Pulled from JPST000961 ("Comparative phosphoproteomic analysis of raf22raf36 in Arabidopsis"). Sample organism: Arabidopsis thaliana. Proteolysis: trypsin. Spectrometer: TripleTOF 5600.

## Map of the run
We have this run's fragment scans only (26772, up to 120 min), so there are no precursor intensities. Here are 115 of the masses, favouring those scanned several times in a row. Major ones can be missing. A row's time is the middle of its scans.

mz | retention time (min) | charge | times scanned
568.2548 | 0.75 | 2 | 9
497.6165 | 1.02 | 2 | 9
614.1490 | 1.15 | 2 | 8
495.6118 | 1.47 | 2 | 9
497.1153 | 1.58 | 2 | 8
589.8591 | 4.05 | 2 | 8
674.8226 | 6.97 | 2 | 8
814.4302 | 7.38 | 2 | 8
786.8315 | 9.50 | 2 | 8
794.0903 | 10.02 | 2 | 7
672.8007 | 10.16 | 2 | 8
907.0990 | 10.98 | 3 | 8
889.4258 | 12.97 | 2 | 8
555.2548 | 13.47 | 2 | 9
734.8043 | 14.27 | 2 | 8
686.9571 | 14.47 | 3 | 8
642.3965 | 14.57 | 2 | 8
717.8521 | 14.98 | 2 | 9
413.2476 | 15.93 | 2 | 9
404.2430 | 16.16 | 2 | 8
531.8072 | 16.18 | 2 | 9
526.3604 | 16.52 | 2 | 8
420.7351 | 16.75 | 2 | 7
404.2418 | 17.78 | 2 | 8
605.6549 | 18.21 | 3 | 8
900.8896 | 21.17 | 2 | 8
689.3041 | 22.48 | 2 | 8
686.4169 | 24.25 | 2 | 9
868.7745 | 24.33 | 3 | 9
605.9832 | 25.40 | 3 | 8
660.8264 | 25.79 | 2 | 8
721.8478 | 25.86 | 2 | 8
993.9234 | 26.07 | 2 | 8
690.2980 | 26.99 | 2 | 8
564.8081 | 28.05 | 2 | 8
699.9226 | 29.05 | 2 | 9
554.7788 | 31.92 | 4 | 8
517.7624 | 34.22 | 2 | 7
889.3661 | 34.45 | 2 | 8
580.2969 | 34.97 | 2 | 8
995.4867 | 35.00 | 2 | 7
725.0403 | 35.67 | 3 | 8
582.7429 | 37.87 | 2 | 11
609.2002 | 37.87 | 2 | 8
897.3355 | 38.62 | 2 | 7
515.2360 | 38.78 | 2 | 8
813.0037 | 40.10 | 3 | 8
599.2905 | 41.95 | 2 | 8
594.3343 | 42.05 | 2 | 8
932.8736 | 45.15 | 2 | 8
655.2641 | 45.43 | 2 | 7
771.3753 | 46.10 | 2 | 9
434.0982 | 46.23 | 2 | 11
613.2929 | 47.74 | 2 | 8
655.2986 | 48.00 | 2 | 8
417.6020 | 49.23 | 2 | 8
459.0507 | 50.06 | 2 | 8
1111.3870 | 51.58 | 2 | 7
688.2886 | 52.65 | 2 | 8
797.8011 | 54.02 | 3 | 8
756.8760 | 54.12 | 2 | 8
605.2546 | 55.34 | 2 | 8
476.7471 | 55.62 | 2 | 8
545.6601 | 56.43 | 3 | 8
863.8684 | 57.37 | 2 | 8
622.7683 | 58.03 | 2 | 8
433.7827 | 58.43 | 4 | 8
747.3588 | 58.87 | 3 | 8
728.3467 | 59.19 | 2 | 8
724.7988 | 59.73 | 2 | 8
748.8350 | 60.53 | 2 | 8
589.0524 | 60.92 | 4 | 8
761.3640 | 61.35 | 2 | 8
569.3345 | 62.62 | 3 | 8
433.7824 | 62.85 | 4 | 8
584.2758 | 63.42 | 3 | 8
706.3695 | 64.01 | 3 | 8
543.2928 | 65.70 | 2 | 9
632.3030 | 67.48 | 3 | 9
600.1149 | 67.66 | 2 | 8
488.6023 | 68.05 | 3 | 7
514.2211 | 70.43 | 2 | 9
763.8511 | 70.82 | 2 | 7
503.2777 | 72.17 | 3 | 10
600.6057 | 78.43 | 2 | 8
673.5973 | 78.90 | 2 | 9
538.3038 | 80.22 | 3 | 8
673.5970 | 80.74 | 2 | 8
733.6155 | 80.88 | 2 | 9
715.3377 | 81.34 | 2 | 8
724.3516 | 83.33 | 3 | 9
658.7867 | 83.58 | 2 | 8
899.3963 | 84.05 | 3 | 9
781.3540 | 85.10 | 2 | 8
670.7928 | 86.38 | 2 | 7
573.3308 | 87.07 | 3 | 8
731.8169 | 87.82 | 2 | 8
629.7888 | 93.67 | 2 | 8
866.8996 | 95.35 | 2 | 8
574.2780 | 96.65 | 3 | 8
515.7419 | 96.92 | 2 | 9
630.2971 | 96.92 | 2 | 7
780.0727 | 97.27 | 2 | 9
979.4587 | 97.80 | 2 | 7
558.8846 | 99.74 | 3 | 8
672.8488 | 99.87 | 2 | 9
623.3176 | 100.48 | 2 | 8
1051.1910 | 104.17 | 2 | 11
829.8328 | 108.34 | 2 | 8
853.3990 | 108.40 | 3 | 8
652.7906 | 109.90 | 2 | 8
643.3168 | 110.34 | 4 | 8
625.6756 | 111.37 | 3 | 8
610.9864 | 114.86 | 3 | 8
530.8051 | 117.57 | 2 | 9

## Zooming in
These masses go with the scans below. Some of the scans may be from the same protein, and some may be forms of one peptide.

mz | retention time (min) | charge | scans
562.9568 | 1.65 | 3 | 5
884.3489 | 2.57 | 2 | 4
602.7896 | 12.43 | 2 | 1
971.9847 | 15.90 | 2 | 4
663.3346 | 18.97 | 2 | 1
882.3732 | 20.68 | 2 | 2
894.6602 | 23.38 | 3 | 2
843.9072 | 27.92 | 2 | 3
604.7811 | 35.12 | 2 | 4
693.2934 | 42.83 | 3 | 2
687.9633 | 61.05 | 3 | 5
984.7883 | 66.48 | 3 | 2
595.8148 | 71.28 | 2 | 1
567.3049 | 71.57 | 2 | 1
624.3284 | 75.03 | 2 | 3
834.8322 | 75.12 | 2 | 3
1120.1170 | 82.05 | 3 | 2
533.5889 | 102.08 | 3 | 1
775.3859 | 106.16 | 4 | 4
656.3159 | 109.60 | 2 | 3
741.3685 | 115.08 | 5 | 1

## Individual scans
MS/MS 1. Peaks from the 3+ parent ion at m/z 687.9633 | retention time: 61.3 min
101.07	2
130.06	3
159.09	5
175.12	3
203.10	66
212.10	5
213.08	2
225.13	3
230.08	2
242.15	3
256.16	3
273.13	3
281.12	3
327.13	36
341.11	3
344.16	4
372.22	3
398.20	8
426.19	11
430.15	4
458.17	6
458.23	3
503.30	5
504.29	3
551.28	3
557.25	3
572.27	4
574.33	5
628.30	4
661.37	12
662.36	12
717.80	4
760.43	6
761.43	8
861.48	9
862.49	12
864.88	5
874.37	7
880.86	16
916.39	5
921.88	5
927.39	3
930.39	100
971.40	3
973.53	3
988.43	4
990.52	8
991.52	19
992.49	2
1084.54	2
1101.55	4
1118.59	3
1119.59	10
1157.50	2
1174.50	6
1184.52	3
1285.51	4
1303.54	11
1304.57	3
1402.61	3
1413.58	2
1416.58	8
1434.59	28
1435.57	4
Labelled peaks: {"203.10": "y2", "628.30": "y7", "372.22": "b3", "874.37": "b7", "988.43": "b8", "1174.50": "b9", "1303.54": "b10", "1434.59": "b11", "717.80": "b11^2+", "880.86": "b15^2+", "930.39": "b16^2+", "1285.51": "y12-H2O", "971.40": "b8-NH3", "1157.50": "b9-NH3", "1416.58": "b11-H2O", "921.88": "b16-NH3^2+", "212.10": "int PGG", "230.08": "int DN", "327.13": "int PGGD", "159.09": "imm. W"}
Proposed sequence: KKDEEEDNWEMPGGDVPS
Posterior probability: 0.90
From: hypothetical protein (AT9943_LOCUS12176, A0A7G2ENT5)

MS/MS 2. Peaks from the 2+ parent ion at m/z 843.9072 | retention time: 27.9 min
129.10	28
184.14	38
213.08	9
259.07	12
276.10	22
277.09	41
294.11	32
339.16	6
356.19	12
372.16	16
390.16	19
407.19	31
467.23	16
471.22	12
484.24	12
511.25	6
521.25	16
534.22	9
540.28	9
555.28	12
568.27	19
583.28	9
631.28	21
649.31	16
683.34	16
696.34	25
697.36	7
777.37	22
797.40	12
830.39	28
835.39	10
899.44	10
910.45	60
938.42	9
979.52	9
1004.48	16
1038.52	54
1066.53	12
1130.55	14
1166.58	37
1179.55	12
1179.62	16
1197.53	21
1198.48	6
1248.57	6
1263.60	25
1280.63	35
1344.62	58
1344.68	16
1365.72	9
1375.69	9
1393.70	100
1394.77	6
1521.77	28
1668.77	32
Labelled peaks: {"294.11": "y2", "407.19": "y3", "521.25": "y4", "1004.48": "y8", "1344.62": "y11", "555.28": "b5", "683.34": "b6", "910.45": "b8", "1038.52": "b9", "1166.58": "b10", "1280.63": "b11", "1393.70": "b12", "697.36": "b12^2+", "1521.77": "b13", "276.10": "y2-H2O", "390.16": "y3-NH3", "511.25": "b9-NH3^2+", "1263.60": "b11-NH3", "1375.69": "b12-H2O", "1365.72": "a12", "835.39": "p-NH3^2+", "471.22": "int DQNL", "568.27": "int PDQNL"}
Proposed sequence: DVKPDQNLQQNLQM[+15.9949]
Posterior probability: 0.99
From: Succinate dehydrogenase assembly factor 4, mitochondrial (Q9FJX4)

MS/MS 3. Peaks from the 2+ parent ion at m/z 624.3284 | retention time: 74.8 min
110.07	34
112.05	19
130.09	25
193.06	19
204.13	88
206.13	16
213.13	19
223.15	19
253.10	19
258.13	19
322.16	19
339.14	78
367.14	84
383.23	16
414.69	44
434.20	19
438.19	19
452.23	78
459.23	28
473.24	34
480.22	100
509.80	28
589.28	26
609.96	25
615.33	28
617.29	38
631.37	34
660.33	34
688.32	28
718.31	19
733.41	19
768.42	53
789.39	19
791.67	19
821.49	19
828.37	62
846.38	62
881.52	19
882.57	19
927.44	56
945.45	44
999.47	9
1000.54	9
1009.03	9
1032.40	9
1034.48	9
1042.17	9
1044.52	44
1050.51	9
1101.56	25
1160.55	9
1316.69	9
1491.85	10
Labelled peaks: {"204.13": "y2", "631.37": "y7", "768.42": "y8", "881.52": "y9", "509.80": "y10^2+", "367.14": "b4", "480.22": "b5", "617.29": "b6", "688.32": "b7", "846.38": "b9", "945.45": "b10", "473.24": "b10^2+", "1044.52": "b11", "1101.56": "b12", "130.09": "y1-NH3", "828.37": "b9-H2O", "414.69": "b9-H2O^2+", "927.44": "b10-H2O", "339.14": "a4", "452.23": "a5", "615.33": "p-H2O^2+", "110.07": "imm. H"}
Proposed sequence: GGDHIHAGTVVGK
Posterior probability: 0.99
From: Ribulose bisphosphate carboxylase large chain (rbcL, O03042)

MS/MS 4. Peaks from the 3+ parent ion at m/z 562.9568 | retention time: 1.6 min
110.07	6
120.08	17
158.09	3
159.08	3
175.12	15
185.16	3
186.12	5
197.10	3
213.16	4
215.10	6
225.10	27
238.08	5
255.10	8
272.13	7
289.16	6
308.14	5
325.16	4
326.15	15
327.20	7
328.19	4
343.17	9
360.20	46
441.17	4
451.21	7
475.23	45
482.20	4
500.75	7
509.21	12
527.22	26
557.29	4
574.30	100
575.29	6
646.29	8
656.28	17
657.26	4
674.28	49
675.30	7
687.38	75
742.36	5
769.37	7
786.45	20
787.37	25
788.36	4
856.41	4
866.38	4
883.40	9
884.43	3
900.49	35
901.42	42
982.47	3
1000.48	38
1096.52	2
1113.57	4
Labelled peaks: {"175.12": "y1", "289.16": "y2", "360.20": "y3", "475.23": "y4", "574.30": "y5", "687.38": "y6", "786.45": "y7", "900.49": "y8", "225.10": "b2", "326.15": "b3", "527.22": "b5", "674.28": "b6", "787.37": "b7", "901.42": "b8", "451.21": "b8^2+", "1000.48": "b9", "500.75": "b9^2+", "1113.57": "b10", "557.29": "b10^2+", "158.09": "y1-NH3", "272.13": "y2-NH3", "343.17": "y3-NH3", "308.14": "b3-H2O", "509.21": "b5-H2O", "255.10": "b5-H2O^2+", "656.28": "b6-H2O", "657.26": "b6-NH3", "769.37": "b7-H2O", "883.40": "b8-H2O", "982.47": "b9-H2O", "197.10": "a2", "646.29": "a6", "215.10": "int VD", "327.20": "int LNV", "110.07": "imm. H", "120.08": "imm. F"}
Proposed sequence: SHTSNFLNVLVDANR
Posterior probability: 0.99
From: ATP synthase subunit delta, chloroplastic (ATPD, Q9SSS9)

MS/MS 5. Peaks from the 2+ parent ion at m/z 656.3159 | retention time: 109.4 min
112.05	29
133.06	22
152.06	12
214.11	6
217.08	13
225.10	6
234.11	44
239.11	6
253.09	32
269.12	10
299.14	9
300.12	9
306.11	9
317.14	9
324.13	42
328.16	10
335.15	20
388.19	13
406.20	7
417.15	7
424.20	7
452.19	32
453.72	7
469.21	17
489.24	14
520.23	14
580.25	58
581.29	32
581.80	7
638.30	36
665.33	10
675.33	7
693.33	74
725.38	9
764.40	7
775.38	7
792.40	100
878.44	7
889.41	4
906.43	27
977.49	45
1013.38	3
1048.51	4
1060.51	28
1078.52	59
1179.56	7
Labelled peaks: {"133.06": "y1", "234.11": "y2", "335.15": "y3", "406.20": "y4", "520.23": "y5", "253.09": "b2", "324.13": "b3", "452.19": "b4", "580.25": "b5", "693.33": "b6", "792.40": "b7", "906.43": "b8", "453.72": "b8^2+", "977.49": "b9", "489.24": "b9^2+", "1078.52": "b10", "1179.56": "b11", "217.08": "y2-NH3", "317.14": "y3-H2O", "675.33": "b6-H2O", "775.38": "b7-NH3", "388.19": "b7-NH3^2+", "889.41": "b8-NH3", "1060.51": "b10-H2O", "581.29": "b11-H2O^2+", "225.10": "a2", "424.20": "a4", "665.33": "a6", "764.40": "a7", "328.16": "int AQQ"}
Proposed sequence: DHAQQIVNATTN
Posterior probability: 0.99
From: Enhancer of mRNA-decapping protein 4 (VCS, Q9LTT8)

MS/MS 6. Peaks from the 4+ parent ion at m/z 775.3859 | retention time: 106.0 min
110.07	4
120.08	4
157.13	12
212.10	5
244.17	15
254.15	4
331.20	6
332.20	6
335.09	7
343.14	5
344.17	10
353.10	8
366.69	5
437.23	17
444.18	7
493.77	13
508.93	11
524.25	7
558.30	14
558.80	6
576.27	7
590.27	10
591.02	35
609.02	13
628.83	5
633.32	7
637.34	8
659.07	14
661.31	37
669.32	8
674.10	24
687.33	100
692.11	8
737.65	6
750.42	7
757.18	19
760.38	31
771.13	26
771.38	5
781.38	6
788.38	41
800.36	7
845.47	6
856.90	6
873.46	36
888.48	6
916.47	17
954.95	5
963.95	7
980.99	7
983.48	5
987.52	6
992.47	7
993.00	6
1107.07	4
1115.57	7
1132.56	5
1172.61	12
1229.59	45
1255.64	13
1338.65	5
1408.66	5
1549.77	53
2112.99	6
Labelled peaks: {"800.36": "y15^2+", "856.90": "y16^2+", "963.95": "y18^2+", "992.47": "y19^2+", "2112.99": "y20", "524.25": "b5", "661.31": "b6", "760.38": "b7", "873.46": "b8", "437.23": "b8^2+", "493.77": "b9^2+", "1115.57": "b10", "558.30": "b10^2+", "1172.61": "b11", "637.34": "b12^2+", "750.42": "b14^2+", "687.33": "y14-H3PO4^2+", "954.95": "y18-H2O^2+", "983.48": "y19-H2O^2+", "254.15": "b3-H2O", "1255.64": "b12-H2O", "157.13": "a2", "244.17": "a3", "845.47": "a8", "771.13": "p-NH3^4+", "1549.77": "p^2+", "771.38": "p-NH3^4+ isotope"}
Proposed sequence: ALSDHHVILEGTLLKPNM[+15.9949]VT[+79.9663]PGSDSGSKV
Posterior probability: 0.45
Could also be: ALSDHHVILEGTLLKPNMVT[+79.9663]P[+15.9949]GSDSGSKV - 0.15; ALSDHHVILEGTLLKPNM[+15.9949]VTPGSDSGS[+79.9663]KV - 0.10; ALSDHHVILEGTLLKPNM[+15.9949]VTPGSDS[+79.9663]GSKV - 0.10; something unlisted - 0.20
These differ only in where the modification sits.
From: Fructose-bisphosphate aldolase 4, cytosolic (FBA4, F4KGQ0), if the peptide is right

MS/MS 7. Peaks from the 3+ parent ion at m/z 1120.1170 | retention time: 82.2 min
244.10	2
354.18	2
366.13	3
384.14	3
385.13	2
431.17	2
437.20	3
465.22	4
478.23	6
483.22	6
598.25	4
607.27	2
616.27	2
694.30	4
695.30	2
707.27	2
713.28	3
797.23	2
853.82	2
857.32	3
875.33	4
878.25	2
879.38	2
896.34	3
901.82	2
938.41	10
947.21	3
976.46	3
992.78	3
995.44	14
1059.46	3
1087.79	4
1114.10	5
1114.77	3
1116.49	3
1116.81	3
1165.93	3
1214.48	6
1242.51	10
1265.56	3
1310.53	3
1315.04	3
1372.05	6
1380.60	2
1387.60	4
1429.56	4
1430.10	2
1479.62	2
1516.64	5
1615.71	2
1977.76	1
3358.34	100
Labelled peaks: {"478.23": "y4", "607.27": "y5", "694.30": "y6", "938.41": "y8", "995.44": "y9", "1387.60": "y12", "1516.64": "y13", "1615.71": "y14", "1242.51": "y22^2+", "1372.05": "y25^2+", "1429.56": "y26^2+", "616.27": "b6", "875.33": "b9", "1116.49": "y20-H3PO4^2+", "1265.56": "y24-H3PO4^2+", "1430.10": "y27-H3PO4^2+", "384.14": "b4-H2O", "385.13": "b4-NH3", "483.22": "b5-H2O", "598.25": "b6-H2O", "713.28": "b7-H2O", "857.32": "b9-H2O", "1310.53": "b14-H3PO4", "1114.10": "p-H2O^3+", "3358.34": "p", "465.22": "int YGPF"}
Proposed sequence: ENGTVDDGSGPPDS[+79.9663]PTHVEDNYGPFSETSDR
Posterior probability: 0.85
Could also be: ENGTVDDGSGPPDSPT[+79.9663]HVEDNYGPFSETSDR - 0.10
These differ only in where the modification sits.
From: Calcium-binding EF hand family protein (ATEH1, Q9LM78)

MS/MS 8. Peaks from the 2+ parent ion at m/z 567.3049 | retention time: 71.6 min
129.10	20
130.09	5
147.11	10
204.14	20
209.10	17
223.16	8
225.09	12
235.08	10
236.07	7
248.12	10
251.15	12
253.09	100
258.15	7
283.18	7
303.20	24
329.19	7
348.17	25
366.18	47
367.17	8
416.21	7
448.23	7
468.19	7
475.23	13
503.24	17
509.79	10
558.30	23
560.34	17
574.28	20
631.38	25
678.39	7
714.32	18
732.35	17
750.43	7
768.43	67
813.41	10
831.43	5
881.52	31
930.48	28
Against scan 3, the neutral mass is about 114.05 Da lighter. The peaks in common include that scan's y2, y7, y8, y9 and y10^2+. Shifted by that mass, divided by the ion's charge: scan 3's b4 to 253.09 (b2 here), b5 to 366.18 (b3 here), b6 to 503.24 (b4 here), b7 to 574.28 (b5 here), b10^2+ to 416.21 (b8^2+ here).
Labelled peaks: {"147.11": "y1", "204.14": "y2", "303.20": "y3", "560.34": "y6", "631.38": "y7", "768.43": "y8", "881.52": "y9", "509.79": "y10^2+", "253.09": "b2", "366.18": "b3", "503.24": "b4", "574.28": "b5", "732.35": "b7", "416.21": "b8^2+", "930.48": "b9", "129.10": "y1-H2O", "130.09": "y1-NH3", "750.43": "y8-H2O", "235.08": "b2-H2O", "348.17": "b3-H2O", "714.32": "b7-H2O", "813.41": "b8-H2O", "225.09": "a2", "558.30": "p-H2O^2+", "209.10": "int HA", "223.16": "int HI-CO", "251.15": "int HI", "258.15": "int GTV"}
Proposed sequence: DHIHAGTVVGK
Posterior probability: 0.99
From: Ribulose bisphosphate carboxylase large chain (rbcL, O03042)

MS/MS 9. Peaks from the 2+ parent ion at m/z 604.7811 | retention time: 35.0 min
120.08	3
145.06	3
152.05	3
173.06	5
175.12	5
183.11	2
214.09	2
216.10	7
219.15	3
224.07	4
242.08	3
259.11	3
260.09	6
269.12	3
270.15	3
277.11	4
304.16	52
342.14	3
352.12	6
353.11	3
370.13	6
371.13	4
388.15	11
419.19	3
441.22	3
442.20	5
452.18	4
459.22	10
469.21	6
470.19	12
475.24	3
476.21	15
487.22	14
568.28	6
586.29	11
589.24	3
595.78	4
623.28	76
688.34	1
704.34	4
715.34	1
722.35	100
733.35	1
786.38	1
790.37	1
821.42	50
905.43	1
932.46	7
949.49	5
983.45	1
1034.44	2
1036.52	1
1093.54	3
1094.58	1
Labelled peaks: {"304.16": "y2", "419.19": "y3", "476.21": "y4", "623.28": "y5", "722.35": "y6", "821.42": "y7", "949.49": "y8", "475.24": "y8^2+", "1036.52": "y9", "1093.54": "y10", "173.06": "b2", "260.09": "b3", "388.15": "b4", "487.22": "b5", "586.29": "b6", "733.35": "b7", "790.37": "b8", "1034.44": "b10", "704.34": "y6-H2O", "932.46": "y8-NH3", "242.08": "b3-H2O", "370.13": "b4-H2O", "469.21": "b5-H2O", "470.19": "b5-NH3", "568.28": "b6-H2O", "715.34": "b7-H2O", "459.22": "a5", "595.78": "p-H2O^2+", "216.10": "int SQ", "120.08": "imm. F"}
Proposed sequence: N[+0.9840]GSQVVFGDER
Posterior probability: 0.99
From: Jacalin-related lectin 34 (JAL34, O04310)

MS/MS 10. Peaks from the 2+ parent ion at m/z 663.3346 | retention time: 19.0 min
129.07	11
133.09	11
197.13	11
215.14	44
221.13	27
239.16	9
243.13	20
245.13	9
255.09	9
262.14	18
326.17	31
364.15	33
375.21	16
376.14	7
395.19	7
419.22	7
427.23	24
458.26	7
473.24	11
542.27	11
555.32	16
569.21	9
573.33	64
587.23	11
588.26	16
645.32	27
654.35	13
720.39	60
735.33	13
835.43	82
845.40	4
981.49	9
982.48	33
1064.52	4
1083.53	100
Labelled peaks: {"262.14": "y2", "573.33": "y5", "720.39": "y6", "835.43": "y7", "982.48": "y8", "1083.53": "y9", "542.27": "y9^2+", "243.13": "b2", "1064.52": "b9", "458.26": "y4-H2O", "555.32": "y5-H2O", "326.17": "b3-H2O", "473.24": "b4-H2O", "588.26": "b5-H2O", "735.33": "b6-H2O", "215.14": "a2"}
Proposed sequence: EITFN[+0.9840]FPTIDK
Posterior probability: 0.99
From: Ribulose bisphosphate carboxylase large chain (rbcL, O03042)

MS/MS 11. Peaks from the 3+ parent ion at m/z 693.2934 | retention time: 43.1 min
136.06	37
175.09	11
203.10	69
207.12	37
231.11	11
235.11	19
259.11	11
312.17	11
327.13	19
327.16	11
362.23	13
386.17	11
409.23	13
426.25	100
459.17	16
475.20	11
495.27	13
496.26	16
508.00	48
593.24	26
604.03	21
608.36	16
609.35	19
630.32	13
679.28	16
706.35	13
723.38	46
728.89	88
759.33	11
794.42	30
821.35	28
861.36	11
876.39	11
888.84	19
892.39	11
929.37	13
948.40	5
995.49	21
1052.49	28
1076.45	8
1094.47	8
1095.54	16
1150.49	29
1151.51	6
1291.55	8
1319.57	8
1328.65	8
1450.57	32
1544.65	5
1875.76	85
Labelled peaks: {"203.10": "y2", "759.33": "y8", "630.32": "b5", "1450.57": "b11", "888.84": "b15^2+", "1875.76": "b16", "929.37": "b16-H2O^2+", "327.13": "int PGGD"}
Proposed sequence: KKDEEEDNW[+15.9949]EMPGGDVPS
Posterior probability: 0.25
Could also be: KKDEEEDNWEM[+15.9949]PGGDVPS - 0.10; something unlisted - 0.65
These differ only in where the modification sits.
From: hypothetical protein (AT9943_LOCUS12176, A0A7G2ENT5), if the peptide is right

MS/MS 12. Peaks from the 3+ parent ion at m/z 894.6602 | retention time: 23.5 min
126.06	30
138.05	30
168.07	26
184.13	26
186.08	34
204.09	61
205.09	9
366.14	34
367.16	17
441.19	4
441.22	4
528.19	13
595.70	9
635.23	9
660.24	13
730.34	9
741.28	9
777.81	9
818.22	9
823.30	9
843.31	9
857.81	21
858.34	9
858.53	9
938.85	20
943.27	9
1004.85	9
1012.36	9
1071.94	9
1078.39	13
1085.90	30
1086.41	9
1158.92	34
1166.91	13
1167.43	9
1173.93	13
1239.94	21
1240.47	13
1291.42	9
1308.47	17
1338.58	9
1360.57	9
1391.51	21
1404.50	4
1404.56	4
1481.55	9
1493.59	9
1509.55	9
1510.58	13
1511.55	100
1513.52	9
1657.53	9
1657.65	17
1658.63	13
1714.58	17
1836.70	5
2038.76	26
Labelled peaks: none
Proposed sequence: not identified

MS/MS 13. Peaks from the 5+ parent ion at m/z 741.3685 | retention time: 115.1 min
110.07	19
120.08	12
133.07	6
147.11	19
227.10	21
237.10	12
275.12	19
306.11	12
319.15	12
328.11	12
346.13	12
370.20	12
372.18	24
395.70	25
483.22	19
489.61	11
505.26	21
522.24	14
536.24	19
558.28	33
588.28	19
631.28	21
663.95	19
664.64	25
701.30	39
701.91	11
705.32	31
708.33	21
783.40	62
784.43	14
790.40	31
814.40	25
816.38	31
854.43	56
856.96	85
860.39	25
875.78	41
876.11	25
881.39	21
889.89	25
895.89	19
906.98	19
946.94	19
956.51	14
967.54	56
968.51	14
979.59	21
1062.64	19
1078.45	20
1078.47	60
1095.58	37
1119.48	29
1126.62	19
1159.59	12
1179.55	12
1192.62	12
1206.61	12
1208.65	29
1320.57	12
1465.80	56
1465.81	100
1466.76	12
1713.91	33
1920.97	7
Labelled peaks: {"783.40": "y7", "854.43": "y8", "967.54": "y9", "1095.58": "y10", "1208.65": "y11", "1466.76": "y14", "856.96": "y16^2+", "1192.62": "y23^2+", "875.78": "y26^3+", "275.12": "b2", "790.40": "b7", "395.70": "b7^2+", "1078.47": "b9", "588.28": "b10^2+", "889.89": "b17^2+", "631.28": "b18^3+", "370.20": "b3-H2O", "558.28": "b5-H2O", "110.07": "imm. H"}
Proposed sequence: HHISTVDC[+57.0215]QPSGPASGM[+15.9949]LVFVSGNLQLAGEEHALK
Posterior probability: 0.90
From: Nuclear transport factor 2B (NTF2B, Q9C7F5)

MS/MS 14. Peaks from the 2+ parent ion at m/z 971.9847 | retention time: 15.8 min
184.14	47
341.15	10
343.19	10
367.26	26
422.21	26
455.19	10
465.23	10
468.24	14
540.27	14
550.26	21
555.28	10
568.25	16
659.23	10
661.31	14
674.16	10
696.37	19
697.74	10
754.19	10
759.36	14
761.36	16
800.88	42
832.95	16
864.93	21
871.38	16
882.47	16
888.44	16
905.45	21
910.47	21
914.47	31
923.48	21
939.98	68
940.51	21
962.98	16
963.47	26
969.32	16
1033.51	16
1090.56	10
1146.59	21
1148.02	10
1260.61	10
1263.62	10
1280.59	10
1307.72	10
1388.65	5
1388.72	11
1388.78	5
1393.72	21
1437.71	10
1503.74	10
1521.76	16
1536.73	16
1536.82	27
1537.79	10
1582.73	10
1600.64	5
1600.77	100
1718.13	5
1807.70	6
Compared with scan 2, this peptide measures about 256.15 Da heavier. Shared peaks include scan 2's b5, b8, b12 and b13. Shifted by that mass: that scan's y2 to 550.26 (y4 here), y8 to 1260.61 (y10 here), y11 to 1600.77 (y13 here).
Labelled peaks: {"422.21": "y3", "550.26": "y4", "905.45": "y7", "1033.51": "y8", "1146.59": "y9", "1260.61": "y10", "1388.72": "y11", "1503.74": "y12", "1600.77": "y13", "800.88": "y13^2+", "864.93": "y14^2+", "914.47": "y15^2+", "343.19": "b3", "555.28": "b5", "910.47": "b8", "1393.72": "b12", "1521.76": "b13", "888.44": "y7-NH3", "882.47": "a8", "939.98": "p-CH4SO^2+", "962.98": "p-H2O^2+", "963.47": "p-NH3^2+", "341.15": "int PDQ"}
Proposed sequence: DVKPDQNLQQNLQM[+15.9949]QK
Posterior probability: 0.99
From: Succinate dehydrogenase assembly factor 4, mitochondrial (Q9FJX4)

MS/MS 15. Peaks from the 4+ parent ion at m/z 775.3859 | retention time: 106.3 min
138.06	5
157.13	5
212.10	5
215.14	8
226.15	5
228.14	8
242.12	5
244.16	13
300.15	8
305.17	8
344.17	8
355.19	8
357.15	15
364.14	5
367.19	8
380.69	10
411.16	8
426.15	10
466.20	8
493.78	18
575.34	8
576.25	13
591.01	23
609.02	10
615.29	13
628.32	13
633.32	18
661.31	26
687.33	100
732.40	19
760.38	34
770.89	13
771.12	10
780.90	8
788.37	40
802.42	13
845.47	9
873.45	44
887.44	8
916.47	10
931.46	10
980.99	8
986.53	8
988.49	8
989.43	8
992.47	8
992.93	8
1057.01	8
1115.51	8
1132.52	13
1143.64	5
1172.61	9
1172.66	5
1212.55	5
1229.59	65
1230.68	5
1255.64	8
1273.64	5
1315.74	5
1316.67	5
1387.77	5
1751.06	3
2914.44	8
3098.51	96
Labelled peaks: {"992.47": "y19^2+", "1057.01": "y20^2+", "2914.44": "y27", "661.31": "b6", "760.38": "b7", "380.69": "b7^2+", "873.45": "b8", "986.53": "b9", "493.78": "b9^2+", "1172.61": "b11", "1273.64": "b12", "687.33": "y14-H3PO4^2+", "1255.64": "b12-H2O", "628.32": "b12-H2O^2+", "244.16": "a3", "845.47": "a8", "770.89": "p-H2O^4+", "771.12": "p-NH3^4+", "3098.51": "p", "242.12": "int PGS"}
Proposed sequence: ALSDHHVILEGTLLKPNM[+15.9949]VT[+79.9663]PGSDSGSKV
Posterior probability: 0.55
Could also be: ALSDHHVILEGTLLKPNM[+15.9949]VTPGSDSGS[+79.9663]KV - 0.10; ALSDHHVILEGTLLKPNM[+15.9949]VTPGSDS[+79.9663]GSKV - 0.10; ALSDHHVILEGTLLKPNM[+15.9949]VTPGS[+79.9663]DSGSKV - 0.10; something unlisted - 0.15
These differ only in where the modification sits.
From: Fructose-bisphosphate aldolase 4, cytosolic (FBA4, F4KGQ0)

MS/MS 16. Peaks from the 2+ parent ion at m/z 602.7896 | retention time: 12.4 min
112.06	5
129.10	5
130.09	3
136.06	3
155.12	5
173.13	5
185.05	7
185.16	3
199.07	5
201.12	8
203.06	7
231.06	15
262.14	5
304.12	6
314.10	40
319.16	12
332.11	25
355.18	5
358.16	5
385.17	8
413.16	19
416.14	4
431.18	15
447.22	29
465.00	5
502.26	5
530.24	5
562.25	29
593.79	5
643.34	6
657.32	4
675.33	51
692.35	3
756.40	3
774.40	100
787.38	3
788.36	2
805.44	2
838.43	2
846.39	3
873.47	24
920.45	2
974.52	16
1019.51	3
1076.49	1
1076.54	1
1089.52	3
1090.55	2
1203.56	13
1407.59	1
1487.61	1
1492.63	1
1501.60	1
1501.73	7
Labelled peaks: {"262.14": "y2", "319.16": "y3", "447.22": "y5", "562.25": "y6", "675.33": "y7", "774.40": "y8", "873.47": "y9", "974.52": "y10", "231.06": "b2", "332.11": "b3", "431.18": "b4", "530.24": "b5", "643.34": "b6", "129.10": "y1-H2O", "657.32": "y7-H2O", "756.40": "y8-H2O", "314.10": "b3-H2O", "413.16": "b4-H2O", "203.06": "a2", "304.12": "a3", "593.79": "p-H2O^2+", "173.13": "int TV-CO", "201.12": "int TV"}
Proposed sequence: DDTVVLDGAGDK
Posterior probability: 0.99
From: Chaperonin CPN60-like 1, mitochondrial (At2g33210, Q8L7B5)

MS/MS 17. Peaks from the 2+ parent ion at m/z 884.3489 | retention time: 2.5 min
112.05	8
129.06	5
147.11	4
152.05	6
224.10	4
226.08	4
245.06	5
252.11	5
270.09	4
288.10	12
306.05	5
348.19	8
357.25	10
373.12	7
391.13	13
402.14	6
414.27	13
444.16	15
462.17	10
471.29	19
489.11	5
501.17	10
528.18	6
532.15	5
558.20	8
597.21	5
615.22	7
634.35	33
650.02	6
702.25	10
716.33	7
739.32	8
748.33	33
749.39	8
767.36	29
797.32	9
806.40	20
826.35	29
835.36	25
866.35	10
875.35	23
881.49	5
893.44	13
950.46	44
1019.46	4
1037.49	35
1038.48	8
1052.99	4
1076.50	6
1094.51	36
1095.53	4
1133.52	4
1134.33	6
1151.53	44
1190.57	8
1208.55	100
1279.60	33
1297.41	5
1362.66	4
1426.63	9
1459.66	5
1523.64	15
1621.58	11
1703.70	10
Labelled peaks: {"147.11": "y1", "357.25": "y3", "414.27": "y4", "471.29": "y5", "634.35": "y6", "749.39": "y7", "806.40": "y8", "893.44": "y9", "950.46": "y10", "1037.49": "y11", "1094.51": "y12", "1151.53": "y13", "1208.55": "y14", "1279.60": "y15", "1426.63": "y16", "797.32": "y17^2+", "489.11": "b4", "1134.33": "b13", "1297.41": "b14", "1621.58": "b18", "1019.46": "y11-H2O", "1076.50": "y12-H2O", "1133.52": "y13-H2O", "1190.57": "y14-H2O", "748.33": "y17-H3PO4^2+", "391.13": "b4-H3PO4", "462.17": "b5-H3PO4", "835.36": "p-H3PO4^2+", "875.35": "p-H2O^2+", "129.06": "int AG"}
Proposed sequence: SSS[+79.9663]M[+15.9949]AGGGSGSGDYGGPIK
Posterior probability: 0.95
From: hypothetical protein (AT9943_LOCUS19533, A0A7G2F9Q3)

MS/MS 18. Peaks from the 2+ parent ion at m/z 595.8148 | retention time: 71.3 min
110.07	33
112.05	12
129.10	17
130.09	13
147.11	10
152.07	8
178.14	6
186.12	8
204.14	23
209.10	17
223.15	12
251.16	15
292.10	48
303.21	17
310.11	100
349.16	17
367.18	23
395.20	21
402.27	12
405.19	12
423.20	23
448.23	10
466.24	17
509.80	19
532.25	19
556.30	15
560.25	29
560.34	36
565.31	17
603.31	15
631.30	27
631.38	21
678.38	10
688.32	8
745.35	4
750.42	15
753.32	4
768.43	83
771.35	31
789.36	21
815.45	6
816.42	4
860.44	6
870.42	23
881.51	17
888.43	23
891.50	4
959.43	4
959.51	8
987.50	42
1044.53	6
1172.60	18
Against scan 8, the neutral mass is about 57.02 Da heavier. The peaks in common include that scan's y1, y3, y6, y7, y8, y9 and y10^2+. Moved by the same mass: that scan's b2 to 310.11 (b3 here), b3 to 423.20 (b4 here), b4 to 560.25 (b5 here), b5 to 631.30 (b6 here), b7 to 789.36 (b8 here).
Labelled peaks: {"147.11": "y1", "303.21": "y3", "402.27": "y4", "560.34": "y6", "631.38": "y7", "768.43": "y8", "881.51": "y9", "509.80": "y10^2+", "310.11": "b3", "423.20": "b4", "560.25": "b5", "631.30": "b6", "688.32": "b7", "789.36": "b8", "888.43": "b9", "987.50": "b10", "1044.53": "b11", "129.10": "y1-H2O", "130.09": "y1-NH3", "750.42": "y8-H2O", "292.10": "b3-H2O", "405.19": "b4-H2O", "771.35": "b8-H2O", "870.42": "b9-H2O", "603.31": "a6", "860.44": "a9", "959.51": "a10", "209.10": "int HA", "110.07": "imm. H"}
Proposed sequence: GDHIHAGTVVGK
Posterior probability: 0.99
From: Ribulose bisphosphate carboxylase large chain (rbcL, O03042)

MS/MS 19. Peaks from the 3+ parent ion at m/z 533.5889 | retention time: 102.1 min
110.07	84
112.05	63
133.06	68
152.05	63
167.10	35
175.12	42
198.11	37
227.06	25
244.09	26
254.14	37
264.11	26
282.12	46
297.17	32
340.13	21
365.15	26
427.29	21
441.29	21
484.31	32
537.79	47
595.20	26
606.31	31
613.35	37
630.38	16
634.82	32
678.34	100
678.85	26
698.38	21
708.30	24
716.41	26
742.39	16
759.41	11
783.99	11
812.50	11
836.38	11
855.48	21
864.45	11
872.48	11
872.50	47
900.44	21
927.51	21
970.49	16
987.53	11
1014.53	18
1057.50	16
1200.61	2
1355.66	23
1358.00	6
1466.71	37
Labelled peaks: {"175.12": "y1", "759.41": "y6", "872.50": "y7", "987.53": "y8", "537.79": "y9^2+", "606.31": "y10^2+", "634.82": "y11^2+", "1355.66": "y12", "678.34": "y12^2+", "244.09": "b2", "484.31": "y4-NH3", "613.35": "y5-NH3", "742.39": "y6-NH3", "855.48": "y7-NH3", "970.49": "y8-NH3", "1466.71": "y13-NH3", "227.06": "b2-NH3", "595.20": "b6-NH3", "282.12": "int SGH", "340.13": "int HSD", "110.07": "imm. H"}
Proposed sequence: DQSGHSDLEEGIRR
Posterior probability: 0.99
From: 2-oxoglutarate dehydrogenase, mitochondrial (AT9943_LOCUS23167, A0A7G2FPY4)

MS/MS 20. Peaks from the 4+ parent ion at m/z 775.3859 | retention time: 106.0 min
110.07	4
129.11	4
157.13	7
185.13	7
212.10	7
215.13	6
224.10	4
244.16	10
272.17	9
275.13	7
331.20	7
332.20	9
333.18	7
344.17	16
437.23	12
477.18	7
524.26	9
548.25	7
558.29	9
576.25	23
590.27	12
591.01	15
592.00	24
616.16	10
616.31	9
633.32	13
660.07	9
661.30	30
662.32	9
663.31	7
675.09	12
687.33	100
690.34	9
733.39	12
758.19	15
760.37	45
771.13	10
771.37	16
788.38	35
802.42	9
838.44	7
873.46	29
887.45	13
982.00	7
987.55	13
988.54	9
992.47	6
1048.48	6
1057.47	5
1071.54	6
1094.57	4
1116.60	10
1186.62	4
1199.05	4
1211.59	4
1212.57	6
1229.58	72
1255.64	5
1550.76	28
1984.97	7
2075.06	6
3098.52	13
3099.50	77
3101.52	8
Labelled peaks: {"992.47": "y19^2+", "185.13": "b2", "524.26": "b5", "661.30": "b6", "760.37": "b7", "873.46": "b8", "437.23": "b8^2+", "558.29": "b10^2+", "687.33": "y14-H3PO4^2+", "1048.48": "y20-NH3^2+", "1255.64": "b12-H2O", "157.13": "a2", "244.16": "a3", "771.13": "p-NH3^4+", "3098.52": "p", "477.18": "int SDHH", "110.07": "imm. H"}
Proposed sequence: ALSDHHVILEGTLLKPNM[+15.9949]VT[+79.9663]PGSDSGSKV
Posterior probability: 0.55
Could also be: ALSDHHVILEGTLLKPNM[+15.9949]VTPGSDSGS[+79.9663]KV - 0.10; ALSDHHVILEGTLLKPNM[+15.9949]VTPGSDS[+79.9663]GSKV - 0.10; ALSDHHVILEGTLLKPNM[+15.9949]VTPGS[+79.9663]DSGSKV - 0.10
These differ only in where the modification sits.
From: Fructose-bisphosphate aldolase 4, cytosolic (FBA4, F4KGQ0)

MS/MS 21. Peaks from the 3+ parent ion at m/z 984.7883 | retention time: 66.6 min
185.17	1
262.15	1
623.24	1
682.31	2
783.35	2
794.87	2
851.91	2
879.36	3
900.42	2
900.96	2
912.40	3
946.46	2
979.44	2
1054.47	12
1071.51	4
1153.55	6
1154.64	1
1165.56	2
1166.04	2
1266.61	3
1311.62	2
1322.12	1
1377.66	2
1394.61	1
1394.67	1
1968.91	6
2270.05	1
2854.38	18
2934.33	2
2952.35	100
Labelled peaks: {"682.31": "y5", "783.35": "y6", "912.40": "y7", "1054.47": "y9", "1153.55": "y10", "1266.61": "y11", "1394.67": "y12", "1071.51": "y18^2+", "1165.56": "y20^2+", "623.24": "b5", "900.42": "b15^2+", "1377.66": "y12-NH3", "794.87": "b14-H3PO4^2+", "900.96": "b16-H3PO4^2+", "1394.61": "b24-H2O^2+", "185.17": "a2", "2952.35": "p"}
Proposed sequence: IVS[+79.9663]ENSTPVHHNYQIVAAETYEQDK
Posterior probability: 0.45
Could also be: LVS[+79.9663]ENSTPVHHNYQIVAAETYEQDK - 0.45
These differ only by I and L, which have the same mass.
From: Phospholipase-like protein (PEARLI 4) family protein (At4g38550, A0A1P8B5D8)

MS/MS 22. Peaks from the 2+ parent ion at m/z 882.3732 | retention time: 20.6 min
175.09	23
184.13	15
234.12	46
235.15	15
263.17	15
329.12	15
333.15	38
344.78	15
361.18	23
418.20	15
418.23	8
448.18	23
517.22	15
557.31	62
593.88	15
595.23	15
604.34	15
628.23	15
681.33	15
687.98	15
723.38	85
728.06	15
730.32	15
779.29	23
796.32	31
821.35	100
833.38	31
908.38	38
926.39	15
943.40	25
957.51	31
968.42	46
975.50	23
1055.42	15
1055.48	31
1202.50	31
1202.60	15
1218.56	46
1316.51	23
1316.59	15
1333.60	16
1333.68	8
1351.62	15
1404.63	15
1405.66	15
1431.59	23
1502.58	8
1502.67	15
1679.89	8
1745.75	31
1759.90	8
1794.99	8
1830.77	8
Labelled peaks: {"361.18": "y3", "557.31": "y5", "821.35": "y7", "968.42": "y8", "1202.50": "y10", "1316.59": "y12", "1431.59": "y13", "333.15": "b3", "448.18": "b4", "796.32": "b8", "943.40": "b9", "723.38": "y7-H3PO4", "1333.60": "y13-H3PO4", "1404.63": "y14-H3PO4", "779.29": "b8-NH3", "234.12": "a2", "833.38": "p-H3PO4^2+"}
Proposed sequence: NFADGGFSFPS[+79.9663]PVADR
Posterior probability: 0.99
From: Ser-Thr protein kinase-like protein (Q9LSH3)

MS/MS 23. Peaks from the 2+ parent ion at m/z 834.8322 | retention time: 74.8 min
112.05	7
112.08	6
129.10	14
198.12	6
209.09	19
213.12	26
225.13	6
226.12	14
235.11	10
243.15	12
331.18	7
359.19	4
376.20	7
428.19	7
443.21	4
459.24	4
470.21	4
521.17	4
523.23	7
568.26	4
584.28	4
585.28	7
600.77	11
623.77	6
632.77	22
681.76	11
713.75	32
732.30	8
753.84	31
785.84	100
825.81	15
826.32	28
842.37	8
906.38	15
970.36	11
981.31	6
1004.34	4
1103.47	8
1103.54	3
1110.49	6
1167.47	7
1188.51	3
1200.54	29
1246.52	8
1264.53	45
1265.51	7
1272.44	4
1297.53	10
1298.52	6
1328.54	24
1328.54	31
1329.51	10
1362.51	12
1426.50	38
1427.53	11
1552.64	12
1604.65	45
Labelled peaks: {"376.20": "y4", "523.23": "y5", "981.31": "y9", "1272.44": "y12", "1426.50": "y14", "713.75": "y14^2+", "243.15": "b2", "970.36": "y10-H3PO4", "1328.54": "y14-H3PO4", "1362.51": "y14-CH4SO", "681.76": "y14-CH4SO^2+", "226.12": "b2-NH3", "584.28": "b6-NH3", "785.84": "p-H3PO4^2+", "825.81": "p-H2O^2+", "826.32": "p-NH3^2+"}
Proposed sequence: NKPGGFSSM[+15.9949]GS[+79.9663]M[+15.9949]GSGR
Posterior probability: 0.60
Could also be: NKPGGFSS[+79.9663]M[+15.9949]GSM[+15.9949]GSGR - 0.20; NKPGGFS[+79.9663]SM[+15.9949]GSM[+15.9949]GSGR - 0.05
These differ only in where the modification sits.
From: Coatomer subunit delta (At5g05010, Q93Y22)

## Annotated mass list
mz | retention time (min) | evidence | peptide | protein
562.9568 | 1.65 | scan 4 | SHTSNFLNVLVDANR | ATPD
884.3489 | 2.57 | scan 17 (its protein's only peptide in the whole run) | SSS[+79.9663]M[+15.9949]AGGGSGSGDYGGPIK | hypothetical protein (A0A7G2F9Q3) (rests on one peptide)
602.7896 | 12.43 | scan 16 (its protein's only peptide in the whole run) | DDTVVLDGAGDK | At2g33210 (rests on one peptide)
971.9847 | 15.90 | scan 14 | DVKPDQNLQQNLQM[+15.9949]QK | Succinate dehydrogenase assembly factor 4, mitochondrial (Q9FJX4)
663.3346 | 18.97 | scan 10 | EITFN[+0.9840]FPTIDK | rbcL
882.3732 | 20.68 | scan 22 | NFADGGFSFPS[+79.9663]PVADR | Ser-Thr protein kinase-like protein (Q9LSH3)
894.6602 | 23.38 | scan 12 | unassigned | -
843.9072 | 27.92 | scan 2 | DVKPDQNLQQNLQM[+15.9949] | Succinate dehydrogenase assembly factor 4, mitochondrial (Q9FJX4)
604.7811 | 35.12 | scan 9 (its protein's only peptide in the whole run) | N[+0.9840]GSQVVFGDER | JAL34 (rests on one peptide)
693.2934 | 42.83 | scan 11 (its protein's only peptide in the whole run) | KKDEEEDNW[+15.9949]EMPGGDVPS (only a guess) | hypothetical protein (A0A7G2ENT5), if the peptide is right (rests on one peptide)
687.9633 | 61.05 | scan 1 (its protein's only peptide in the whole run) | KKDEEEDNWEMPGGDVPS | hypothetical protein (A0A7G2ENT5) (rests on one peptide)
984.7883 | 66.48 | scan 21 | IVS[+79.9663]ENSTPVHHNYQIVAAETYEQDK (I or L uncertain) | Phospholipase-like protein (PEARLI 4) family protein (A0A1P8B5D8)
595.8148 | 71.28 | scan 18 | GDHIHAGTVVGK | rbcL
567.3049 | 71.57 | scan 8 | DHIHAGTVVGK | rbcL
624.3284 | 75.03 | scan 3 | GGDHIHAGTVVGK | rbcL
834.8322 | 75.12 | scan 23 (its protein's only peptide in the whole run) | NKPGGFSSM[+15.9949]GS[+79.9663]M[+15.9949]GSGR (site uncertain) | At5g05010 (rests on one peptide)
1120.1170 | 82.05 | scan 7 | ENGTVDDGSGPPDS[+79.9663]PTHVEDNYGPFSETSDR (site uncertain) | ATEH1
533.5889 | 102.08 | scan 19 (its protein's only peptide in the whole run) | DQSGHSDLEEGIRR | 2-oxoglutarate dehydrogenase, mitochondrial (A0A7G2FPY4) (rests on one peptide)
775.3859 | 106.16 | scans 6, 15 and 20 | ALSDHHVILEGTLLKPNM[+15.9949]VT[+79.9663]PGSDSGSKV (site uncertain) | FBA4
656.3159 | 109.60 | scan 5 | DHAQQIVNATTN | VCS
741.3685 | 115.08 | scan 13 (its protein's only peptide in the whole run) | HHISTVDC[+57.0215]QPSGPASGM[+15.9949]LVFVSGNLQLAGEEHALK | NTF2B (rests on one peptide)

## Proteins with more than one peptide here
- Scans 2 and 14: 2 peptides of Succinate dehydrogenase assembly factor 4, mitochondrial (Q9FJX4). These scans cover residues 48-63 of its 226 residues.
- Scans 3, 8, 10 and 18: 4 peptides of Ribulose bisphosphate carboxylase large chain (rbcL, O03042). These scans cover residues 322-334 and 464-474 of its 479 residues.